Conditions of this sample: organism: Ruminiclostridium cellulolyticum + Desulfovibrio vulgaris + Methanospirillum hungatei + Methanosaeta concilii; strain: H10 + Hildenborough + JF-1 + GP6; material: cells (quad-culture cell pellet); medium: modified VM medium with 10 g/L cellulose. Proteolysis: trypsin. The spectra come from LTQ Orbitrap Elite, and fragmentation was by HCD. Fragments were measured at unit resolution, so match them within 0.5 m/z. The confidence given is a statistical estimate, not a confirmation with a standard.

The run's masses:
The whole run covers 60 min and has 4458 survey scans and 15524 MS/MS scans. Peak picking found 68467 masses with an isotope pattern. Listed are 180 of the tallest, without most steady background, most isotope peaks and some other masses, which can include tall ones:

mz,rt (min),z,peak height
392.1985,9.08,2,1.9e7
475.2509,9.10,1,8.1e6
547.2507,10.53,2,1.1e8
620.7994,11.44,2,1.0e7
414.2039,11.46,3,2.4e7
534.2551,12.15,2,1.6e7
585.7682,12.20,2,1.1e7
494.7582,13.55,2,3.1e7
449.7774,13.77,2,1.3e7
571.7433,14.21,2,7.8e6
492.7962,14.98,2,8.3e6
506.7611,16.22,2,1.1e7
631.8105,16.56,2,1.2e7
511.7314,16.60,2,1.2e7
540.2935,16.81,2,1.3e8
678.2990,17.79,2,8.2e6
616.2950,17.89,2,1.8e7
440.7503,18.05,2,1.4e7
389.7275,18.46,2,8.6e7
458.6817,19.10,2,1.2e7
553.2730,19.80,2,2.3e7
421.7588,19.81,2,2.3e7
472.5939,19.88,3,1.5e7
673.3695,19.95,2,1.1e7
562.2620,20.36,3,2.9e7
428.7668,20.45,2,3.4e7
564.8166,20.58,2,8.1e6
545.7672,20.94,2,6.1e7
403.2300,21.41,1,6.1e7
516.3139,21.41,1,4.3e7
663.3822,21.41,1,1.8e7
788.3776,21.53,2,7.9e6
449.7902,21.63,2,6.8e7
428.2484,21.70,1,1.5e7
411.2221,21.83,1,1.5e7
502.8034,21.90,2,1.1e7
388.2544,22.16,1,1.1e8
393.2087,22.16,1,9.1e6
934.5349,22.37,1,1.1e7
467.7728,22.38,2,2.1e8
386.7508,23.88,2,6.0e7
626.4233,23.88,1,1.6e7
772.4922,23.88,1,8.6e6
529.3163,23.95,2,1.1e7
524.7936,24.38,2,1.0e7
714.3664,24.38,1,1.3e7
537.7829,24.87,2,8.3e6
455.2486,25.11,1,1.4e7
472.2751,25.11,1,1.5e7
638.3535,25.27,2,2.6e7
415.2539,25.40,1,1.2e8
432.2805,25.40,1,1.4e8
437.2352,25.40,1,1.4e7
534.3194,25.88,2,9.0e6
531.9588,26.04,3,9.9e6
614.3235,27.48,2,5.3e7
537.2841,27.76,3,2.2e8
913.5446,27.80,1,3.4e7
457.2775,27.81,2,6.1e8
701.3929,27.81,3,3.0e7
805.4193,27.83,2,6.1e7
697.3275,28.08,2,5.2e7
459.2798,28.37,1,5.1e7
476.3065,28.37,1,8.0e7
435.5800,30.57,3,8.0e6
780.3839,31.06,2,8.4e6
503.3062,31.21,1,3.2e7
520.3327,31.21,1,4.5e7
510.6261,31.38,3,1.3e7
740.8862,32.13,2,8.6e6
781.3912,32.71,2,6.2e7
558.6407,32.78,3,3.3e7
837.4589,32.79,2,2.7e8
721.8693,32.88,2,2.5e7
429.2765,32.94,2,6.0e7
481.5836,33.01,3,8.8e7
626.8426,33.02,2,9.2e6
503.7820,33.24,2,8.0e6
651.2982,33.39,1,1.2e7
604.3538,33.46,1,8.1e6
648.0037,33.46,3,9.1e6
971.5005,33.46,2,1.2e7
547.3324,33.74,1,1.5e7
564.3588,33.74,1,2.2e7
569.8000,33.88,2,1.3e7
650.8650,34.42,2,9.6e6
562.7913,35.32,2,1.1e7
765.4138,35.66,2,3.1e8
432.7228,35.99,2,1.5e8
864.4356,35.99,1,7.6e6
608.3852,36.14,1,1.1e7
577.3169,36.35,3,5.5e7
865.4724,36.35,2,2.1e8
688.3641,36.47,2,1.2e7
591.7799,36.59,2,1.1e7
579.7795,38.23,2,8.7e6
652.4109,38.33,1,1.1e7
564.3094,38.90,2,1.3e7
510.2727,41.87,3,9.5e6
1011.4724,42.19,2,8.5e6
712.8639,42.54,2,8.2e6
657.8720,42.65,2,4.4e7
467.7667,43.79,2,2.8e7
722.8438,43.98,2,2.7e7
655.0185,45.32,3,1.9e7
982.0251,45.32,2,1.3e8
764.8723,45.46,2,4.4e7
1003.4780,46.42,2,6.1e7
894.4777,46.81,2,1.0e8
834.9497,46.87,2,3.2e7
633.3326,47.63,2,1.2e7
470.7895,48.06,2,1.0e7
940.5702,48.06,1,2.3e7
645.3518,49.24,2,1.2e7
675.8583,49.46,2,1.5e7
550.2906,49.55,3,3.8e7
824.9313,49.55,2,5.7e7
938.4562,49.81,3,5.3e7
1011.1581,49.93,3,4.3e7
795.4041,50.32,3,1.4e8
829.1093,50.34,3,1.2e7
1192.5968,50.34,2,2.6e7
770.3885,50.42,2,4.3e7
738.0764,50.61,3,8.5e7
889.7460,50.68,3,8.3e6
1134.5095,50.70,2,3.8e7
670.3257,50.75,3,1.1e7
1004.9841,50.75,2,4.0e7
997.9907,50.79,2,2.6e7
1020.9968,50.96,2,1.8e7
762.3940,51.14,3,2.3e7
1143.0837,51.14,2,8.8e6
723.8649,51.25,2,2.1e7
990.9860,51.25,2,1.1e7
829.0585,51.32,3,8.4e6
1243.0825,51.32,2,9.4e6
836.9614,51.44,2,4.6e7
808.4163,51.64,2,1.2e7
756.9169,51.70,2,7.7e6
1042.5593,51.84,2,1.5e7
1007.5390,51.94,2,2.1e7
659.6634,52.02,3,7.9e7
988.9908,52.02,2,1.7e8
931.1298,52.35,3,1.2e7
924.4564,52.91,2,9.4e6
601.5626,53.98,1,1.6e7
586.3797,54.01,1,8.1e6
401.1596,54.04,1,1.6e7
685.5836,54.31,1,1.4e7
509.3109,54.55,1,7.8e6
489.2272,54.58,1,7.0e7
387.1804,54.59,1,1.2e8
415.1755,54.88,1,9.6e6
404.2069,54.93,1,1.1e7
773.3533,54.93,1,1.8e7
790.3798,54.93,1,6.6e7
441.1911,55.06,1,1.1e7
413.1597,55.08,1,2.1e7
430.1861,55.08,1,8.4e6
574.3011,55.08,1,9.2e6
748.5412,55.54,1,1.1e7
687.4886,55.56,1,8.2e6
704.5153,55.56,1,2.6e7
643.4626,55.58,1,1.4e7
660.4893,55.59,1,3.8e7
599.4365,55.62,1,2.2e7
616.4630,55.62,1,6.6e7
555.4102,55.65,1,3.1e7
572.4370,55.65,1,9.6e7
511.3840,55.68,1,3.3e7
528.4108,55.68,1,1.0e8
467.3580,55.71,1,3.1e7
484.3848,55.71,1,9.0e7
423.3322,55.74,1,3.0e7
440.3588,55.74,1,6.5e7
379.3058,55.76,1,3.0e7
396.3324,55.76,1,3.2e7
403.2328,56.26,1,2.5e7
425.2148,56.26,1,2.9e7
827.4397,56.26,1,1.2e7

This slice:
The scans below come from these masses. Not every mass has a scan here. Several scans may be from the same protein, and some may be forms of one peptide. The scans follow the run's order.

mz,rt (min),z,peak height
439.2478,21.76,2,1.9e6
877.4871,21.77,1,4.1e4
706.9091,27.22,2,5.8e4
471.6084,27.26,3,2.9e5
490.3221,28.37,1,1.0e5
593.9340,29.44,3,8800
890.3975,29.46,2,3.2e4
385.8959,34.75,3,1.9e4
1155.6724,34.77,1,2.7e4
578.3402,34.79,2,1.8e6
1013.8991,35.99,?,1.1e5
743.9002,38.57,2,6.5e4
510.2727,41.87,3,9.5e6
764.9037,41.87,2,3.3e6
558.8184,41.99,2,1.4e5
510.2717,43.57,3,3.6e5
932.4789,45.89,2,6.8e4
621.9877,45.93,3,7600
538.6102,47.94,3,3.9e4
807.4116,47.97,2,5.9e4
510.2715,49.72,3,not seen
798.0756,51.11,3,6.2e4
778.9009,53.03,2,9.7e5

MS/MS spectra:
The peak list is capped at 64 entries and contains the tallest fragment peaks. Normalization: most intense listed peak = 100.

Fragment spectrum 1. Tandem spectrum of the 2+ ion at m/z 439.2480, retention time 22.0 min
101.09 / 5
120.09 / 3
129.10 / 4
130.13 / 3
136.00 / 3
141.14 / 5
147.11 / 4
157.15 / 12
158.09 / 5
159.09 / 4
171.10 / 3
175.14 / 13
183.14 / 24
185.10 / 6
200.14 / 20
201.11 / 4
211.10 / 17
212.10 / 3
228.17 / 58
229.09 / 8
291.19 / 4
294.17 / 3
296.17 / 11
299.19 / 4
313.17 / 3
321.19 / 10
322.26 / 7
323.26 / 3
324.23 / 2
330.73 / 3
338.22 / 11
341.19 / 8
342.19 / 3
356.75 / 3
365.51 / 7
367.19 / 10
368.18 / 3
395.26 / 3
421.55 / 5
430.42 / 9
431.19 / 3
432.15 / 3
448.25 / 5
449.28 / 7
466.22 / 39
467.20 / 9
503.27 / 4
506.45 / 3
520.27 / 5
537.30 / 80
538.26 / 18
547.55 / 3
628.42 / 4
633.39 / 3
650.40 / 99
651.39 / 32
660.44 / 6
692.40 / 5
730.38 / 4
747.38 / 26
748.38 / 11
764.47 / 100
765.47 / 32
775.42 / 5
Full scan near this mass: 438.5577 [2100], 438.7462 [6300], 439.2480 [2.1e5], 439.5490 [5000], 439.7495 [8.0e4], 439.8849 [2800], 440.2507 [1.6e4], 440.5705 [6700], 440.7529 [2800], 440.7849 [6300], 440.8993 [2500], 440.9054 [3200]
Putative IDs:
  INLAQYR (prob. 99%)
Protein: ATP synthase subunit alpha (atpA, B8I577)
Assignments: 764.47 is y6 | 650.40 is y5 | 537.30 is y4 | 228.17 is b2 | 466.22 is y3 | 765.47 is y6 13C | 651.39 is y5 13C | 747.38 is y6-NH3 | 200.14 is a2 | 538.26 is y4 13C | 211.10 is b2-NH3 | 175.14 is y1 | 157.15 is y1-H2O | 338.22 is y2 | 748.38 is y6-NH3 13C | 321.19 is y2-NH3 | 430.42 is prec-H2O^2 | 467.20 is y3 13C | 341.19 is b3 | 449.28 is y3-NH3 | 448.25 is y3-H2O | 520.27 is y4-NH3 | 633.39 is y5-NH3 | 313.17 is a3 | 395.26 is b4-NH3

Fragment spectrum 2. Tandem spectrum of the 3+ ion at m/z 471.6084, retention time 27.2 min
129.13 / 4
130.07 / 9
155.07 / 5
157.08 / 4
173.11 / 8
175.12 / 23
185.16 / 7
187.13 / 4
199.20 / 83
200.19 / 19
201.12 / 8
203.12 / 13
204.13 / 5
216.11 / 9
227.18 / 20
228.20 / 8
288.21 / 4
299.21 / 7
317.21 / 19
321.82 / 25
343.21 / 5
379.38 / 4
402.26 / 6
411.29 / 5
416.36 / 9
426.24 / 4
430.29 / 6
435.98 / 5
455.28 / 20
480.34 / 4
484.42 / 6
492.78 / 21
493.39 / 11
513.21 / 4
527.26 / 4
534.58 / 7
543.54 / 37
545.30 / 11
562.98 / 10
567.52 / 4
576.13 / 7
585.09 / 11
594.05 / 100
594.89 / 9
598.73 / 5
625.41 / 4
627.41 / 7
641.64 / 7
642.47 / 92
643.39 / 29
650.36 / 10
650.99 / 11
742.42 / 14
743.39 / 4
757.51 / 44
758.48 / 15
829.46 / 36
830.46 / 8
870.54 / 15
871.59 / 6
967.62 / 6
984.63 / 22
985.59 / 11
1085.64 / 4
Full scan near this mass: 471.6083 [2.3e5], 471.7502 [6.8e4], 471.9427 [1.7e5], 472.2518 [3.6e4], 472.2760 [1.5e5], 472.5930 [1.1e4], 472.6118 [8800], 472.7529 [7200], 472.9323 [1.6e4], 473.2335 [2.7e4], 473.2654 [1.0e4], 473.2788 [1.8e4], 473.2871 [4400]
Putative IDs:
  IITTNIDPEKIR (prob. 99%)
Protein: Polyribonucleotide nucleotidyltransferase (pnp, B8I2R5)
Assignments: 594.05 is y10^2 | 642.47 is y5 | 199.20 is a2 | 757.51 is y6 | 543.54 is y9^2 | 643.39 is y5 13C | 321.82 is y5^2 | 175.12 is y1 | 984.63 is y8 | 492.78 is y8^2 | 227.18 is b2 | 870.54 is y7 | 758.48 is y6 13C | 585.09 is y10-H2O^2 | 985.59 is y8 13C | 545.30 is y4 | 650.36 is y11^2 | 416.36 is y3 | 871.59 is y7 13C | 435.98 is y7^2 | 411.29 is b4-H2O | 379.38 is y6^2 | 625.41 is y5-NH3 | 288.21 is y2 | 1085.64 is y9 | 157.08 is y1-H2O

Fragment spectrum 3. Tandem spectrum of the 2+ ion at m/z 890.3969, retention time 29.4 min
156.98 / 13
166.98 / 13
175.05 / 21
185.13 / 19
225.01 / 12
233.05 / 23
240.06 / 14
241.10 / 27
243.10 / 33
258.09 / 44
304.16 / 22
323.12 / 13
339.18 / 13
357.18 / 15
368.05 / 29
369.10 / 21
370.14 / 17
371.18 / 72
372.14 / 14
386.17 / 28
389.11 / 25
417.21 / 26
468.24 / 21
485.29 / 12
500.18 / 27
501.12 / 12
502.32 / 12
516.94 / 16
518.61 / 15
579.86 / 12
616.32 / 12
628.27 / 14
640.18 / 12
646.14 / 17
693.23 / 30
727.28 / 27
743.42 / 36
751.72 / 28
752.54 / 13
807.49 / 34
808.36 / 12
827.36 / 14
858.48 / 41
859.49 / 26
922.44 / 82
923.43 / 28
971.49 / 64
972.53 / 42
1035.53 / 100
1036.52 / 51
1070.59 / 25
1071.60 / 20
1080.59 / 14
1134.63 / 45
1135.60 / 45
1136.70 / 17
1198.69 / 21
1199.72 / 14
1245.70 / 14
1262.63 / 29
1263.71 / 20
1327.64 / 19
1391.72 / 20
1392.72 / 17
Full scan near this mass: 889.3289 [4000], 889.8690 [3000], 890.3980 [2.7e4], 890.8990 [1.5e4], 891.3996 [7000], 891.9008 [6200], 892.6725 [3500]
Putative IDs:
  EMQEQVLDNM[+15.9949]ELER (prob. 98%)
Protein: Elongation factor 4 (lepA, B8I3E6)
Assignments: 1035.53 is y8 | 922.44 is y7 | 371.18 is b3-H2O | 1036.52 is y8 13C | 1134.63 is y9 | 858.48 is b7 | 807.49 is y6 | 243.10 is b2-H2O | 693.23 is y5 | 1262.63 is y10 | 923.43 is y7 13C | 727.28 is b6-H2O | 500.18 is b4-H2O | 417.21 is y3 | 859.49 is b7 13C | 389.11 is b3 | 233.05 is a2 | 304.16 is y2 | 175.05 is y1 | 1263.71 is y10 13C | 1391.72 is y11 | 646.14 is b5 | 1392.72 is y11 13C | 628.27 is b5-H2O | 808.36 is y6 13C

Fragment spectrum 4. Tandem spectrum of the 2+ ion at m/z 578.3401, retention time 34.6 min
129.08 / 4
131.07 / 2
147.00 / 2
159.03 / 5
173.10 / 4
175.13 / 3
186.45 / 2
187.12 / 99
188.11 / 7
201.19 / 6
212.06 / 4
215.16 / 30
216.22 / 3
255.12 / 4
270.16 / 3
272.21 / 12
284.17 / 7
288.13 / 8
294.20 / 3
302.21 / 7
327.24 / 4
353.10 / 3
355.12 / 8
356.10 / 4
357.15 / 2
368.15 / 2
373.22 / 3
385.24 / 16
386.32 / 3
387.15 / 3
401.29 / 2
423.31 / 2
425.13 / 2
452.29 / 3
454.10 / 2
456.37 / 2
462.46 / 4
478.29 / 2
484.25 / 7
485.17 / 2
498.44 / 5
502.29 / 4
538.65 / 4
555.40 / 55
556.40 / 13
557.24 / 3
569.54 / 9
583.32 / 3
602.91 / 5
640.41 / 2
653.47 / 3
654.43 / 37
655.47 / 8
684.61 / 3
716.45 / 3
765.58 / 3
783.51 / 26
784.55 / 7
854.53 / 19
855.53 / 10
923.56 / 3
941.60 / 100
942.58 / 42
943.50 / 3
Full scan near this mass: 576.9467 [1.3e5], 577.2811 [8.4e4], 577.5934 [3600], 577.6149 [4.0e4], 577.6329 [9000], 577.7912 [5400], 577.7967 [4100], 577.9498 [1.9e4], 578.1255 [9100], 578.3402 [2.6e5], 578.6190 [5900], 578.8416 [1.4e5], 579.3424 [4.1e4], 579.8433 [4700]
Putative IDs:
  TLSAEVGILPR (prob. 99%)
Protein: Polyribonucleotide nucleotidyltransferase (pnp, B8I2R5)
Assignments: 941.60 is y9 | 187.12 is a2 | 555.40 is y5 | 942.58 is y9 13C | 654.43 is y6 | 215.16 is b2 | 783.51 is y7 | 854.53 is y8 | 385.24 is y3 | 556.40 is y5 13C | 272.21 is y2 | 855.53 is y8 13C | 569.54 is prec-H2O^2 | 355.12 is b4-H2O | 655.47 is y6 13C | 302.21 is b3 | 484.25 is b5-H2O | 784.55 is y7 13C | 284.17 is b3-H2O | 498.44 is y4 | 502.29 is b5 | 175.13 is y1 | 765.58 is y7-H2O | 923.56 is y9-H2O | 583.32 is b6-H2O | 373.22 is b4 | 386.32 is y3 13C | 640.41 is b7-H2O | 485.17 is b5-H2O 13C

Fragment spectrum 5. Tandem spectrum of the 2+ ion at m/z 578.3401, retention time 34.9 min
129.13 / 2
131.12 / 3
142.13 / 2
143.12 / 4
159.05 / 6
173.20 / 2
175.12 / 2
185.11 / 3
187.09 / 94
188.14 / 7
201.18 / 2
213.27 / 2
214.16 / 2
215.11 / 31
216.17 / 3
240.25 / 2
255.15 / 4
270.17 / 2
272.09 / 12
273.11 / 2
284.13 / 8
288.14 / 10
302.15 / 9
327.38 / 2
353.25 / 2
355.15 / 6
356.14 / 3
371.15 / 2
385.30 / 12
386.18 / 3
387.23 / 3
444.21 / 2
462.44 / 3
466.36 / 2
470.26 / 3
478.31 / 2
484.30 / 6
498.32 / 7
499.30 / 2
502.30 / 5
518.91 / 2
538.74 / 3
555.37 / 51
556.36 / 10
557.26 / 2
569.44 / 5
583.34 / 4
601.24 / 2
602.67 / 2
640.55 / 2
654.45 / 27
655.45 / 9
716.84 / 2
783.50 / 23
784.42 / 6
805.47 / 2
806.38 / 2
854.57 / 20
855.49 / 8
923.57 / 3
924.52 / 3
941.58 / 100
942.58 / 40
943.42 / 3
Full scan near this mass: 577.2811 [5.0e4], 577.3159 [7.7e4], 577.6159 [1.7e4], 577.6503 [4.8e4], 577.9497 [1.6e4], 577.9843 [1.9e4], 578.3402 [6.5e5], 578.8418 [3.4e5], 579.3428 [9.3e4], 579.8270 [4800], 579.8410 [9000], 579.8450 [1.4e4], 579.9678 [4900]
Same precursor as scan 4 and at about the same time. The peaks in common include scan 4's y2, y3, y4, y5, y6, y7, y8 and y9.
Putative IDs:
  TLSAEVGILPR (prob. 99%)
Protein: Polyribonucleotide nucleotidyltransferase (pnp, B8I2R5)
Assignments: 941.58 is y9 | 187.09 is a2 | 555.37 is y5 | 942.58 is y9 13C | 215.11 is b2 | 654.45 is y6 | 783.50 is y7 | 854.57 is y8 | 385.30 is y3 | 272.09 is y2 | 556.36 is y5 13C | 302.15 is b3 | 655.45 is y6 13C | 284.13 is b3-H2O | 855.49 is y8 13C | 498.32 is y4 | 484.30 is b5-H2O | 355.15 is b4-H2O | 784.42 is y7 13C | 569.44 is prec-H2O^2 | 502.30 is b5 | 583.34 is b6-H2O | 255.15 is y2-NH3 | 923.57 is y9-H2O | 386.18 is y3 13C | 601.24 is b6 | 499.30 is y4 13C | 175.12 is y1

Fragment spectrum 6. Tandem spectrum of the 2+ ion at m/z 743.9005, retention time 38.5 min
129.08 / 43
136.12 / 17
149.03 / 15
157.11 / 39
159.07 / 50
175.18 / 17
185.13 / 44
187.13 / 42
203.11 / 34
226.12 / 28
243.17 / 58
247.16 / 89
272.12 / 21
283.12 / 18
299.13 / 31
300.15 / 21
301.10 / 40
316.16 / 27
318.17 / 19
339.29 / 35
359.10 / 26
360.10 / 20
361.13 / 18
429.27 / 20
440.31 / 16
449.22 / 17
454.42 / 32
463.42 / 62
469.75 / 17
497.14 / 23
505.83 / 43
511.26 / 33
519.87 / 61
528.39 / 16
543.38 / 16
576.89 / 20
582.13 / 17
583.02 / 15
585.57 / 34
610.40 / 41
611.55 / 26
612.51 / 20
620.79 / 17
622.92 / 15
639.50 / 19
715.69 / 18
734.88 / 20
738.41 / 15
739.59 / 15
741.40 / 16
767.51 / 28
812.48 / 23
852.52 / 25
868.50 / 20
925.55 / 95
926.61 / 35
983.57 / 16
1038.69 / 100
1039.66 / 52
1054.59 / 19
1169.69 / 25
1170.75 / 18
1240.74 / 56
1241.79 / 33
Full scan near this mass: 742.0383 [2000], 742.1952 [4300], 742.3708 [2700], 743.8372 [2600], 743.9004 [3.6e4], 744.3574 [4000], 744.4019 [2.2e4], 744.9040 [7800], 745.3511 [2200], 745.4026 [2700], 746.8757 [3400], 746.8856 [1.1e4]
Putative IDs:
  SVNKPLQTGIMALD (prob. 99%)
Protein: ATP synthase subunit alpha (atpA, B8I577)
Assignments: 1038.69 is b10 | 925.55 is b9 | 247.16 is y2 | 463.42 is b9^2 | 519.87 is b10^2 | 1240.74 is b12 | 1039.66 is b10 13C | 159.07 is a2 | 187.13 is b2 | 301.10 is b3 | 926.61 is b9 13C | 585.57 is b11^2 | 1241.79 is b12 13C | 767.51 is b7 | 1169.69 is b11 | 868.50 is b8 | 429.27 is b4 | 734.88 is prec-H2O^2 | 639.50 is b6 | 318.17 is y3 | 283.12 is b3-H2O | 1170.75 is b11 13C | 449.22 is y4

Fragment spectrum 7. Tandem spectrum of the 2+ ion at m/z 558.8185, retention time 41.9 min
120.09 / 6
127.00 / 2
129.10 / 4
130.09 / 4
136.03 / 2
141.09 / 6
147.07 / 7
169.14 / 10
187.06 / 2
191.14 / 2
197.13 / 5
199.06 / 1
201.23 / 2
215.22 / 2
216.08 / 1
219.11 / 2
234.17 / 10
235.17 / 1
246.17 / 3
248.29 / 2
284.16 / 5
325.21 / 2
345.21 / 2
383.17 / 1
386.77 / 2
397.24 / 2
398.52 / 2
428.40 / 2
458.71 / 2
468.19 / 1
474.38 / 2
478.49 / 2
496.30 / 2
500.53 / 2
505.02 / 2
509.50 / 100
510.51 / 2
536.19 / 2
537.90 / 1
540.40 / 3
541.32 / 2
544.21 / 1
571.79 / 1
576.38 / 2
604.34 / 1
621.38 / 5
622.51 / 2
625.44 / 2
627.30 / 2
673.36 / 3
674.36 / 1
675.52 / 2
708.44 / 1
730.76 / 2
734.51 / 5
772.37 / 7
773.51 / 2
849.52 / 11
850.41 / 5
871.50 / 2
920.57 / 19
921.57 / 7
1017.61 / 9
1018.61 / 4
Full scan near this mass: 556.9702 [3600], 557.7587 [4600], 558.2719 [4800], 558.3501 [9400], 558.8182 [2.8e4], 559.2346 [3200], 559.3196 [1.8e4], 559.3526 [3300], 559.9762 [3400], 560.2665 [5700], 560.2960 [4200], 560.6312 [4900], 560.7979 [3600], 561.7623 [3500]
Putative IDs:
  VPADLFEVVK (prob. 99%)
Protein: Polyribonucleotide nucleotidyltransferase (pnp, B8I2R5)
Assignments: 509.50 is y9^2 | 920.57 is y8 | 849.52 is y7 | 169.14 is a2 | 1017.61 is y9 | 921.57 is y8 13C | 772.37 is b7 | 147.07 is y1 | 120.09 is imm(F) | 197.13 is b2 | 621.38 is y5 | 734.51 is y6 | 850.41 is y7 13C | 129.10 is y1-H2O | 1018.61 is y9 13C | 246.17 is y2 | 622.51 is y5 13C | 474.38 is y4 | 625.44 is b6-H2O | 773.51 is b7 13C

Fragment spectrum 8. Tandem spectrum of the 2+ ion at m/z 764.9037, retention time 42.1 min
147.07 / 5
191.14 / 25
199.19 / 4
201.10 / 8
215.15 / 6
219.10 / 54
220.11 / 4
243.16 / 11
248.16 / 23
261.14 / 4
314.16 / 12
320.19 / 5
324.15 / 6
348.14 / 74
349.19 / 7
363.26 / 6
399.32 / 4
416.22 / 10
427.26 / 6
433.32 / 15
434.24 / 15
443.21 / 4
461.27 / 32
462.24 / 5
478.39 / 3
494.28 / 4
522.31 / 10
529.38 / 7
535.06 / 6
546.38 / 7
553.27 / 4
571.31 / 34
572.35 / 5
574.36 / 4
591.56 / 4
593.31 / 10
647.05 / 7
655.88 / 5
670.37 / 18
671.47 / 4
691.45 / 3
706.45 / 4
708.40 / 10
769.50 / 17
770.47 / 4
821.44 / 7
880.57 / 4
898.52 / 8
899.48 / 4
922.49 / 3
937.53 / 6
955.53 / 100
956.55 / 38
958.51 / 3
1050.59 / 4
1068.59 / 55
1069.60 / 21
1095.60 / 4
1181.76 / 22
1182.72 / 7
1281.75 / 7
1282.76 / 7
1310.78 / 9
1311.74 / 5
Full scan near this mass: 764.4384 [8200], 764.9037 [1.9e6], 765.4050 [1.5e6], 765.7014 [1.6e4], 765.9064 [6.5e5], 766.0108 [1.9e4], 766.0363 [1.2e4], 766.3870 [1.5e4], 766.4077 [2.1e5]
Putative IDs:
  FAELLGEVVHADTK (prob. 99%)
Protein: Rubrerythrin (Ccel_0902, B8I8P1)
Assignments: 955.53 is y9 | 348.14 is b3 | 1068.59 is y10 | 219.10 is b2 | 956.55 is y9 13C | 571.31 is y5 | 461.27 is b4 | 191.14 is a2 | 248.16 is y2 | 1181.76 is y11 | 1069.60 is y10 13C | 670.37 is y6 | 769.50 is y7 | 434.24 is y4 | 433.32 is a4 | 416.22 is y4-H2O | 1310.78 is y12 | 898.52 is y8 | 201.10 is b2-H2O | 1182.72 is y11 13C | 1281.75 is b12 | 546.38 is a5 | 1282.76 is b12 13C | 937.53 is y9-H2O | 363.26 is y3 | 535.06 is y10^2 | 147.07 is y1 | 655.88 is y12^2 | 572.35 is y5 13C | 462.24 is b4 13C | 1311.74 is y12 13C | 320.19 is a3 | 899.48 is y8 13C | 671.47 is y6 13C | 770.47 is y7 13C | 591.56 is y11^2 | 443.21 is b4-H2O | 1095.60 is b10 | 574.36 is b5 | 1050.59 is y10-H2O | 553.27 is y5-H2O | 880.57 is y8-H2O | 958.51 is b9 | 691.45 is y13^2 | 478.39 is y9^2

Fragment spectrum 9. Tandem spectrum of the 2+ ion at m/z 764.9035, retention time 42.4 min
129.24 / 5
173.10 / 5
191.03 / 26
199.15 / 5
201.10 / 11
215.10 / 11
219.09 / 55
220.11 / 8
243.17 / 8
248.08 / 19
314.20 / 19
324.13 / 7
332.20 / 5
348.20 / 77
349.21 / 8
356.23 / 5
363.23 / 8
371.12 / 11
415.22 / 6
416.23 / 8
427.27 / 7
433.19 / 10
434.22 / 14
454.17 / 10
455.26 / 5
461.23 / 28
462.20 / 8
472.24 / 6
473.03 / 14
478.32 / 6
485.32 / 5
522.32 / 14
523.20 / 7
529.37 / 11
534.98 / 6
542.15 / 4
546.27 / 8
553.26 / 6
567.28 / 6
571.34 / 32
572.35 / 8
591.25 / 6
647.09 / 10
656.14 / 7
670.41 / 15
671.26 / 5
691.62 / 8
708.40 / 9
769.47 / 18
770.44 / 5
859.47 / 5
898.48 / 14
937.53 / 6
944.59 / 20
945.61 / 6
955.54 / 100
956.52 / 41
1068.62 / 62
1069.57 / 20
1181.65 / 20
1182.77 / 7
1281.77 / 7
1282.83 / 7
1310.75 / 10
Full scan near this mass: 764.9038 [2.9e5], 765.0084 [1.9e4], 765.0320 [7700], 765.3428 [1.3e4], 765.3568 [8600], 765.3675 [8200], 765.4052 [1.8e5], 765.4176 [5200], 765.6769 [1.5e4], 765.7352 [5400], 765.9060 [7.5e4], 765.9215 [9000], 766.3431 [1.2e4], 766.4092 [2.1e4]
The same precursor as scan 8 and at about the same time. The peaks in common include scan 8's y9, y9^2, y10, y10^2, y11, y12, y12^2 and y13^2.
Putative IDs:
  FAELLGEVVHADTK (prob. 99%)
Protein: Rubrerythrin (Ccel_0902, B8I8P1)
Assignments: 955.54 is y9 | 348.20 is b3 | 1068.62 is y10 | 219.09 is b2 | 956.52 is y9 13C | 571.34 is y5 | 461.23 is b4 | 191.03 is a2 | 1181.65 is y11 | 1069.57 is y10 13C | 248.08 is y2 | 769.47 is y7 | 670.41 is y6 | 898.48 is y8 | 434.22 is y4 | 201.10 is b2-H2O | 1310.75 is y12 | 647.09 is y12-H2O^2 | 433.19 is a4 | 462.20 is b4 13C | 546.27 is a5 | 363.23 is y3 | 416.23 is y4-H2O | 572.35 is y5 13C | 691.62 is y13^2 | 656.14 is y12^2 | 1281.77 is b12 | 1282.83 is b12 13C | 1182.77 is y11 13C | 937.53 is y9-H2O | 553.26 is y5-H2O | 478.32 is y9^2 | 534.98 is y10^2 | 671.26 is y6 13C | 770.44 is y7 13C | 859.47 is b8 | 129.24 is y1-H2O

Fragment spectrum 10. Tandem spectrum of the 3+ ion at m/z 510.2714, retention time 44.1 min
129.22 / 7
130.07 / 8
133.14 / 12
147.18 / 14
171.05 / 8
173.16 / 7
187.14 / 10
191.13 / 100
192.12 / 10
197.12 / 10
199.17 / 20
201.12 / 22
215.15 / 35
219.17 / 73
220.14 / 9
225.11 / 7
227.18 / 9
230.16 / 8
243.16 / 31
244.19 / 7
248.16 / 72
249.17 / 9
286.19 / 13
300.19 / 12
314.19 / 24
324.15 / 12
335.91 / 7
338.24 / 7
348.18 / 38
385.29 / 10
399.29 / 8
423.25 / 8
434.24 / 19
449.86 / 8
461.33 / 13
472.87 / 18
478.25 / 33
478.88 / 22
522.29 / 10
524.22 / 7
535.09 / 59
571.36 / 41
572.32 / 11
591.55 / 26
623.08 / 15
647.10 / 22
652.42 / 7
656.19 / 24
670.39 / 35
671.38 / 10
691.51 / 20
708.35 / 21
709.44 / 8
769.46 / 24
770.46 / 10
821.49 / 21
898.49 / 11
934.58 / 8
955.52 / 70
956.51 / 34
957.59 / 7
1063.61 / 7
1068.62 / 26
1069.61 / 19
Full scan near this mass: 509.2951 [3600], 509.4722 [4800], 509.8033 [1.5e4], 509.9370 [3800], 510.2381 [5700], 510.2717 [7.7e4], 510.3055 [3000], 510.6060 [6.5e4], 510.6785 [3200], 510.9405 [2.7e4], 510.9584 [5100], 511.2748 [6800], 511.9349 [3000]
The same neutral mass as scan 9, at another charge, but 2 min later. The peaks in common include that scan's y7, y8, y9, y9^2, y10, y10^2, y12^2 and y13^2.
Putative IDs:
  FAELLGEVVHADTK (prob. 99%)
Protein: Rubrerythrin (Ccel_0902, B8I8P1)
Assignments: 191.13 is a2 | 219.17 is b2 | 248.16 is y2 | 955.52 is y9 | 535.09 is y10^2 | 571.36 is y5 | 348.18 is b3 | 670.39 is y6 | 956.51 is y9 13C | 478.25 is y9^2 | 591.55 is y11^2 | 1068.62 is y10 | 769.46 is y7 | 656.19 is y12^2 | 201.12 is b2-H2O | 691.51 is y13^2 | 434.24 is y4 | 1069.61 is y10 13C | 147.18 is y1 | 286.19 is y5^2 | 461.33 is b4 or y13^3 | 898.49 is y8 | 572.32 is y5 13C | 770.46 is y7 13C | 671.38 is y6 13C | 385.29 is y7^2 | 230.16 is y2-H2O | 130.07 is y1-NH3 | 449.86 is y8^2 | 335.91 is y6^2 | 652.42 is y6-H2O | 129.22 is y1-H2O

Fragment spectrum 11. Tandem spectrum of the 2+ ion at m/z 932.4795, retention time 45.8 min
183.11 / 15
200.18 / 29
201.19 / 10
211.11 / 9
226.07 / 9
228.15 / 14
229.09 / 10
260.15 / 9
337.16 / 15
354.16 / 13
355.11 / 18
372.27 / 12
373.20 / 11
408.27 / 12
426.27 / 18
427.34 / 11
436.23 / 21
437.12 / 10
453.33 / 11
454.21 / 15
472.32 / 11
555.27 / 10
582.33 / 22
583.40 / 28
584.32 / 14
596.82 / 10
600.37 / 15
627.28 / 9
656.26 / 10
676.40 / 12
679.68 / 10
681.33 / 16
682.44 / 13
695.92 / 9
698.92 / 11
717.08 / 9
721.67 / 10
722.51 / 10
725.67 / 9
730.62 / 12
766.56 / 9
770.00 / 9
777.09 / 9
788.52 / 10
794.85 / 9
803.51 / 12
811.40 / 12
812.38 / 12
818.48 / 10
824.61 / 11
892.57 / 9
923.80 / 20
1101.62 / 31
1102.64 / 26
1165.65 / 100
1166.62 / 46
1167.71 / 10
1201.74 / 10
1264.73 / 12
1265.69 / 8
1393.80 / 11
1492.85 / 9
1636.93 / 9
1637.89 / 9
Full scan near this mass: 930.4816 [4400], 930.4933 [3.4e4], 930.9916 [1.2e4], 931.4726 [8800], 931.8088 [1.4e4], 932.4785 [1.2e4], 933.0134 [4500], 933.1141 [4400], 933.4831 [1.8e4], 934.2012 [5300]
Putative IDs:
  QVGSVEVPQEAFM[+15.9949]SVLK (prob. 90%)
Protein: Elongation factor 4 (lepA, B8I3E6)
Assignments: 1165.65 is y10 | 1166.62 is y10 13C | 200.18 is a2 | 583.40 is b6-NH3 or y10^2 | 582.33 is b6-H2O | 923.80 is prec-H2O^2 | 355.11 is b4-NH3 | 681.33 is b7-H2O | 600.37 is b6 | 454.21 is b5-NH3 | 228.15 is b2 | 354.16 is b4-H2O | 811.40 is y7 | 1264.73 is y11 | 372.27 is b4 | 453.33 is b5-H2O | 1393.80 is y12 | 722.51 is y6-H2O | 211.11 is b2-NH3 | 1636.93 is y15 | 1492.85 is y13 | 1637.89 is y15 13C | 260.15 is y2 | 1265.69 is y11 13C

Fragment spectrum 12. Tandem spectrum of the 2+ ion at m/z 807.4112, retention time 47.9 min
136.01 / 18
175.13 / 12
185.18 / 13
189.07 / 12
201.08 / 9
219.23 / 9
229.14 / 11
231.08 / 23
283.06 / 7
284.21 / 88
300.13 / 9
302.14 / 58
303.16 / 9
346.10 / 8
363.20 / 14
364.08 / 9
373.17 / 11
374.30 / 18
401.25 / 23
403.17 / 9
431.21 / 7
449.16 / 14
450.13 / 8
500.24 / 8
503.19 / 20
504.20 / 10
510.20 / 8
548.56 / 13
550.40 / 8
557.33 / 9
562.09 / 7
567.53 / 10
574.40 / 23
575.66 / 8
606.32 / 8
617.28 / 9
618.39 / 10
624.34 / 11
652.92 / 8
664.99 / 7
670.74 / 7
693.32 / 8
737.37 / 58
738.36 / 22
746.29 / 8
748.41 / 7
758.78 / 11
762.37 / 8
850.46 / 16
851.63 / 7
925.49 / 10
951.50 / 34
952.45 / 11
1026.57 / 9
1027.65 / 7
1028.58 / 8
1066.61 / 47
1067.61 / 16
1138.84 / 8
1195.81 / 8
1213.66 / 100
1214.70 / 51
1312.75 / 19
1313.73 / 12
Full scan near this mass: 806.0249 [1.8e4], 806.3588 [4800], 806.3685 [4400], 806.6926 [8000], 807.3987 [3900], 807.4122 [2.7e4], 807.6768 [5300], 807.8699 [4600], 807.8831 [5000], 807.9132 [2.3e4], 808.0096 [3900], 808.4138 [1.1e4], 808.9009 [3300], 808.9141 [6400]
Putative IDs:
  STLVFDTIYAEAQR (prob. 99%)
Protein: UvrABC system protein A (Ccel_3265, B8I0Z8)
Assignments: 1213.66 is y10 | 284.21 is b3-H2O | 302.14 is b3 | 737.37 is y6 | 1214.70 is y10 13C | 1066.61 is y9 | 951.50 is y8 | 574.40 is y5 | 401.25 is b4 | 738.36 is y6 13C | 503.19 is y4 | 1312.75 is y11 | 136.01 is imm(Y) | 374.30 is y3 | 1067.61 is y9 13C | 850.46 is y7 | 1313.73 is y11 13C | 189.07 is b2 | 175.13 is y1 | 373.17 is a4 | 952.45 is y8 13C | 557.33 is y5-NH3 | 303.16 is y2 | 746.29 is b7-H2O | 851.63 is y7 13C

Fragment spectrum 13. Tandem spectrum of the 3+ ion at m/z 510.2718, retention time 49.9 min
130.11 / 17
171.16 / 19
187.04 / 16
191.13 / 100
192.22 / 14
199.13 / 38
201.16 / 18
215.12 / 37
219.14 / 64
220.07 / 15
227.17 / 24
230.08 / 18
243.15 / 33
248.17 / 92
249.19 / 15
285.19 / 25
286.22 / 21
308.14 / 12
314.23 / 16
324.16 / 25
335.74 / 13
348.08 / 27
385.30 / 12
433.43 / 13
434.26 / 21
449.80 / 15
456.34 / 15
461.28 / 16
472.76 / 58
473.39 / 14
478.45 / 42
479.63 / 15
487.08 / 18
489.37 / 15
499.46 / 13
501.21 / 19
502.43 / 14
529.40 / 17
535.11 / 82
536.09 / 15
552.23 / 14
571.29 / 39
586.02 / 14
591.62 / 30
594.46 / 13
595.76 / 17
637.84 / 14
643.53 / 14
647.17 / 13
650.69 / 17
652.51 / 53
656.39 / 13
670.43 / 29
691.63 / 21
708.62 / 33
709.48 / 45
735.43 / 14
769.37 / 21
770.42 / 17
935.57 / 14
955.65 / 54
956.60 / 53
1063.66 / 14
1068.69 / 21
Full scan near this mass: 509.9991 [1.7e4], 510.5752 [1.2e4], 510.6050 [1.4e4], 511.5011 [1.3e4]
Same neutral mass as scan 8, at another charge, but 8 min later. The peaks in common include that scan's y6, y7, y9, y9^2, y10, y10^2, y11^2 and y13^2.
Putative IDs:
  FAELLGEVVHADTK (prob. 99%)
Protein: Rubrerythrin (Ccel_0902, B8I8P1)
Assignments: 191.13 is a2 | 248.17 is y2 | 535.11 is y10^2 | 219.14 is b2 | 955.65 is y9 | 478.45 is y9^2 | 571.29 is y5 | 591.62 is y11^2 | 670.43 is y6 | 348.08 is b3 | 1068.69 is y10 | 434.26 is y4 | 769.37 is y7 | 691.63 is y13^2 | 201.16 is b2-H2O | 230.08 is y2-H2O | 130.11 is y1-NH3 | 461.28 is b4 | 449.80 is y8^2 | 335.74 is y6^2 | 385.30 is y7^2

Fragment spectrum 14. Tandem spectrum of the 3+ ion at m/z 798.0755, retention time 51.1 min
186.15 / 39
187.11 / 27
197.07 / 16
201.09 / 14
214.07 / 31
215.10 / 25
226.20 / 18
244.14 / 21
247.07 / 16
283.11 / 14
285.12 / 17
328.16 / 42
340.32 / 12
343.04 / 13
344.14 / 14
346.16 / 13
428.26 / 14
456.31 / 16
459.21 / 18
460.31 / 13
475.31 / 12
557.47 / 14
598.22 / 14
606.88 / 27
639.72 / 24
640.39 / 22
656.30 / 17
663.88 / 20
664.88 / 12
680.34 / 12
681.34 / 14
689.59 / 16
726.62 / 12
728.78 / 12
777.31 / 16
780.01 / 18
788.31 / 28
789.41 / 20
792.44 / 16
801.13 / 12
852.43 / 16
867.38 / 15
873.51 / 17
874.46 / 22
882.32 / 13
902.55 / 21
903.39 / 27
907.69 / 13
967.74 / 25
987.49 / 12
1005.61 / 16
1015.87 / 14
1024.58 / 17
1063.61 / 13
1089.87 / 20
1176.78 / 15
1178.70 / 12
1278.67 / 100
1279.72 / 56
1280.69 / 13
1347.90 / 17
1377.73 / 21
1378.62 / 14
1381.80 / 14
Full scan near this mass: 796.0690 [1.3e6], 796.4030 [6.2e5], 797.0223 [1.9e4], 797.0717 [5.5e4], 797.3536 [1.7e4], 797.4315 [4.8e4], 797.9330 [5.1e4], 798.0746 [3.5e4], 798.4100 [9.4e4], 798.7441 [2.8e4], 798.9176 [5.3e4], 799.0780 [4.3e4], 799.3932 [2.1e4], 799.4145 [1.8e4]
Putative IDs:
  ITMIEAGADIVPDDVMFDAIKK (prob. 90%)
Protein: Polyribonucleotide nucleotidyltransferase (pnp, B8I2R5)
Assignments: 1278.67 is y11 | 1279.72 is y11 13C | 328.16 is b3-H2O | 967.74 is y18^2 or b18^2 | 874.46 is a9 | 1377.73 is y12 | 663.88 is b13^2 | 1089.87 is y20^2 | 459.21 is b4 | 689.59 is y12^2 | 852.43 is y7 | 867.38 is y16^2 | 1378.62 is y12 13C | 346.16 is b3 | 987.49 is a10

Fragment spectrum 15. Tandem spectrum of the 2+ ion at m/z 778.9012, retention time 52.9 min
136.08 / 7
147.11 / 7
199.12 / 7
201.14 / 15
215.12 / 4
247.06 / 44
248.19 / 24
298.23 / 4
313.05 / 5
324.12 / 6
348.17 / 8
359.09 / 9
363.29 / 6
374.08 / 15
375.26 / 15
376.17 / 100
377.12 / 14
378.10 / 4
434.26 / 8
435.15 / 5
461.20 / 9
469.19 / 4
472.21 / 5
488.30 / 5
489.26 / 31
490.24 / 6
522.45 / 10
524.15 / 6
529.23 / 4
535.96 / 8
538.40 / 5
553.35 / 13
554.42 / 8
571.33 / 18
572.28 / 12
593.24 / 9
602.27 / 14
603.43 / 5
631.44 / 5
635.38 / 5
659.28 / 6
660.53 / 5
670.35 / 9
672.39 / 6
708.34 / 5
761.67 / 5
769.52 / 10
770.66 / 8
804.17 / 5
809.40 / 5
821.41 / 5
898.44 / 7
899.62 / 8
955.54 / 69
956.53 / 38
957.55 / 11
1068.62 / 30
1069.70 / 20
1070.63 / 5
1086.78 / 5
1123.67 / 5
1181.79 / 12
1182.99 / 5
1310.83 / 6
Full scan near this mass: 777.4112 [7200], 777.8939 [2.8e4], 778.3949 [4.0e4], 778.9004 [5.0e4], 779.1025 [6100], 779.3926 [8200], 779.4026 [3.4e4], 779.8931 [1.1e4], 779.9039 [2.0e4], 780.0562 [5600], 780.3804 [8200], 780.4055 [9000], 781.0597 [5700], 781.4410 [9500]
Against scan 13, the neutral mass is about 27.99 Da heavier. Shared peaks include scan 13's y2, y4, y5, y6, y7, y9 and y10. Shifted by that mass: scan 13's b2 to 247.06, b3 to 376.17, b4 to 489.26.
Putative IDs:
  [+27.9949]-FAELLGEVVHADTK (prob. 85%)
Protein: Rubrerythrin (Ccel_0902, B8I8P1)
Assignments: 376.17 is b3 | 955.54 is y9 | 247.06 is b2 | 956.53 is y9 13C | 489.26 is b4 | 1068.62 is y10 | 248.19 is y2 | 1069.70 is y10 13C | 571.33 is y5 | 602.27 is b5 | 377.12 is b3 13C | 553.35 is y5-H2O or b10-H2O^2 | 1181.79 is y11 | 769.52 is y7 | 461.20 is a4 | 670.35 is y6 | 434.26 is y4 | 348.17 is a3 | 147.11 is y1 | 898.44 is y8 | 363.29 is y3 | 659.28 is b6 | 1310.83 is y12 | 490.24 is b4 13C | 603.43 is b5 13C | 1123.67 is b10 | 631.44 is a6 | 1182.99 is y11 13C | 472.21 is b4-NH3

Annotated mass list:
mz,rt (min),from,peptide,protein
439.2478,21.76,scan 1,INLAQYR,atpA
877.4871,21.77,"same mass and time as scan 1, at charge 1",INLAQYR,atpA
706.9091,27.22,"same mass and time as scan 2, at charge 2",IITTNIDPEKIR,pnp
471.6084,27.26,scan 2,IITTNIDPEKIR,pnp
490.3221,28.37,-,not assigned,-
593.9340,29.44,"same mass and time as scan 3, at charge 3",EMQEQVLDNM[+15.9949]ELER,lepA
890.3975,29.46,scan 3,EMQEQVLDNM[+15.9949]ELER,lepA
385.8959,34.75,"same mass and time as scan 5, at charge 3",TLSAEVGILPR,pnp
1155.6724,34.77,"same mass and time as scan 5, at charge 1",TLSAEVGILPR,pnp
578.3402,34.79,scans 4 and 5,TLSAEVGILPR,pnp
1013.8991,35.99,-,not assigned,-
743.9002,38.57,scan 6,SVNKPLQTGIMALD,atpA
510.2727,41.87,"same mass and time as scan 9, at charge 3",FAELLGEVVHADTK,Rubrerythrin (B8I8P1)
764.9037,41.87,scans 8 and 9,FAELLGEVVHADTK,Rubrerythrin (B8I8P1)
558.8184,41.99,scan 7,VPADLFEVVK,pnp
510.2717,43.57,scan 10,FAELLGEVVHADTK,Rubrerythrin (B8I8P1)
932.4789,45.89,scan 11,QVGSVEVPQEAFM[+15.9949]SVLK,lepA
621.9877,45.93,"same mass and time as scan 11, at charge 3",QVGSVEVPQEAFM[+15.9949]SVLK,lepA
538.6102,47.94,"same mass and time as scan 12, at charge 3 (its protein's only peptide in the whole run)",STLVFDTIYAEAQR,UvrABC system protein A (B8I0Z8) (rests on one peptide)
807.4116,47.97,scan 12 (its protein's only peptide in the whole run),STLVFDTIYAEAQR,UvrABC system protein A (B8I0Z8) (rests on one peptide)
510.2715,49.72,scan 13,FAELLGEVVHADTK,Rubrerythrin (B8I8P1)
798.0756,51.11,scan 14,ITMIEAGADIVPDDVMFDAIKK,pnp
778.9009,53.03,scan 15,[+27.9949]-FAELLGEVVHADTK,Rubrerythrin (B8I8P1)

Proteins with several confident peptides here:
- Scans 1 and 6: 2 peptides of ATP synthase subunit alpha (atpA, B8I577). These scans cover residues 144-157 and 388-394 of its 505 residues.
- Scans 2, 4, 5, 7 and 14: 4 peptides of Polyribonucleotide nucleotidyltransferase (pnp, B8I2R5). These scans cover residues 184-205, 236-245, 323-333 and 556-567 of its 703 residues.
- Scans 3 and 11: 2 peptides of Elongation factor 4 (lepA, B8I3E6). These scans cover residues 40-53 and 584-600 of its 602 residues.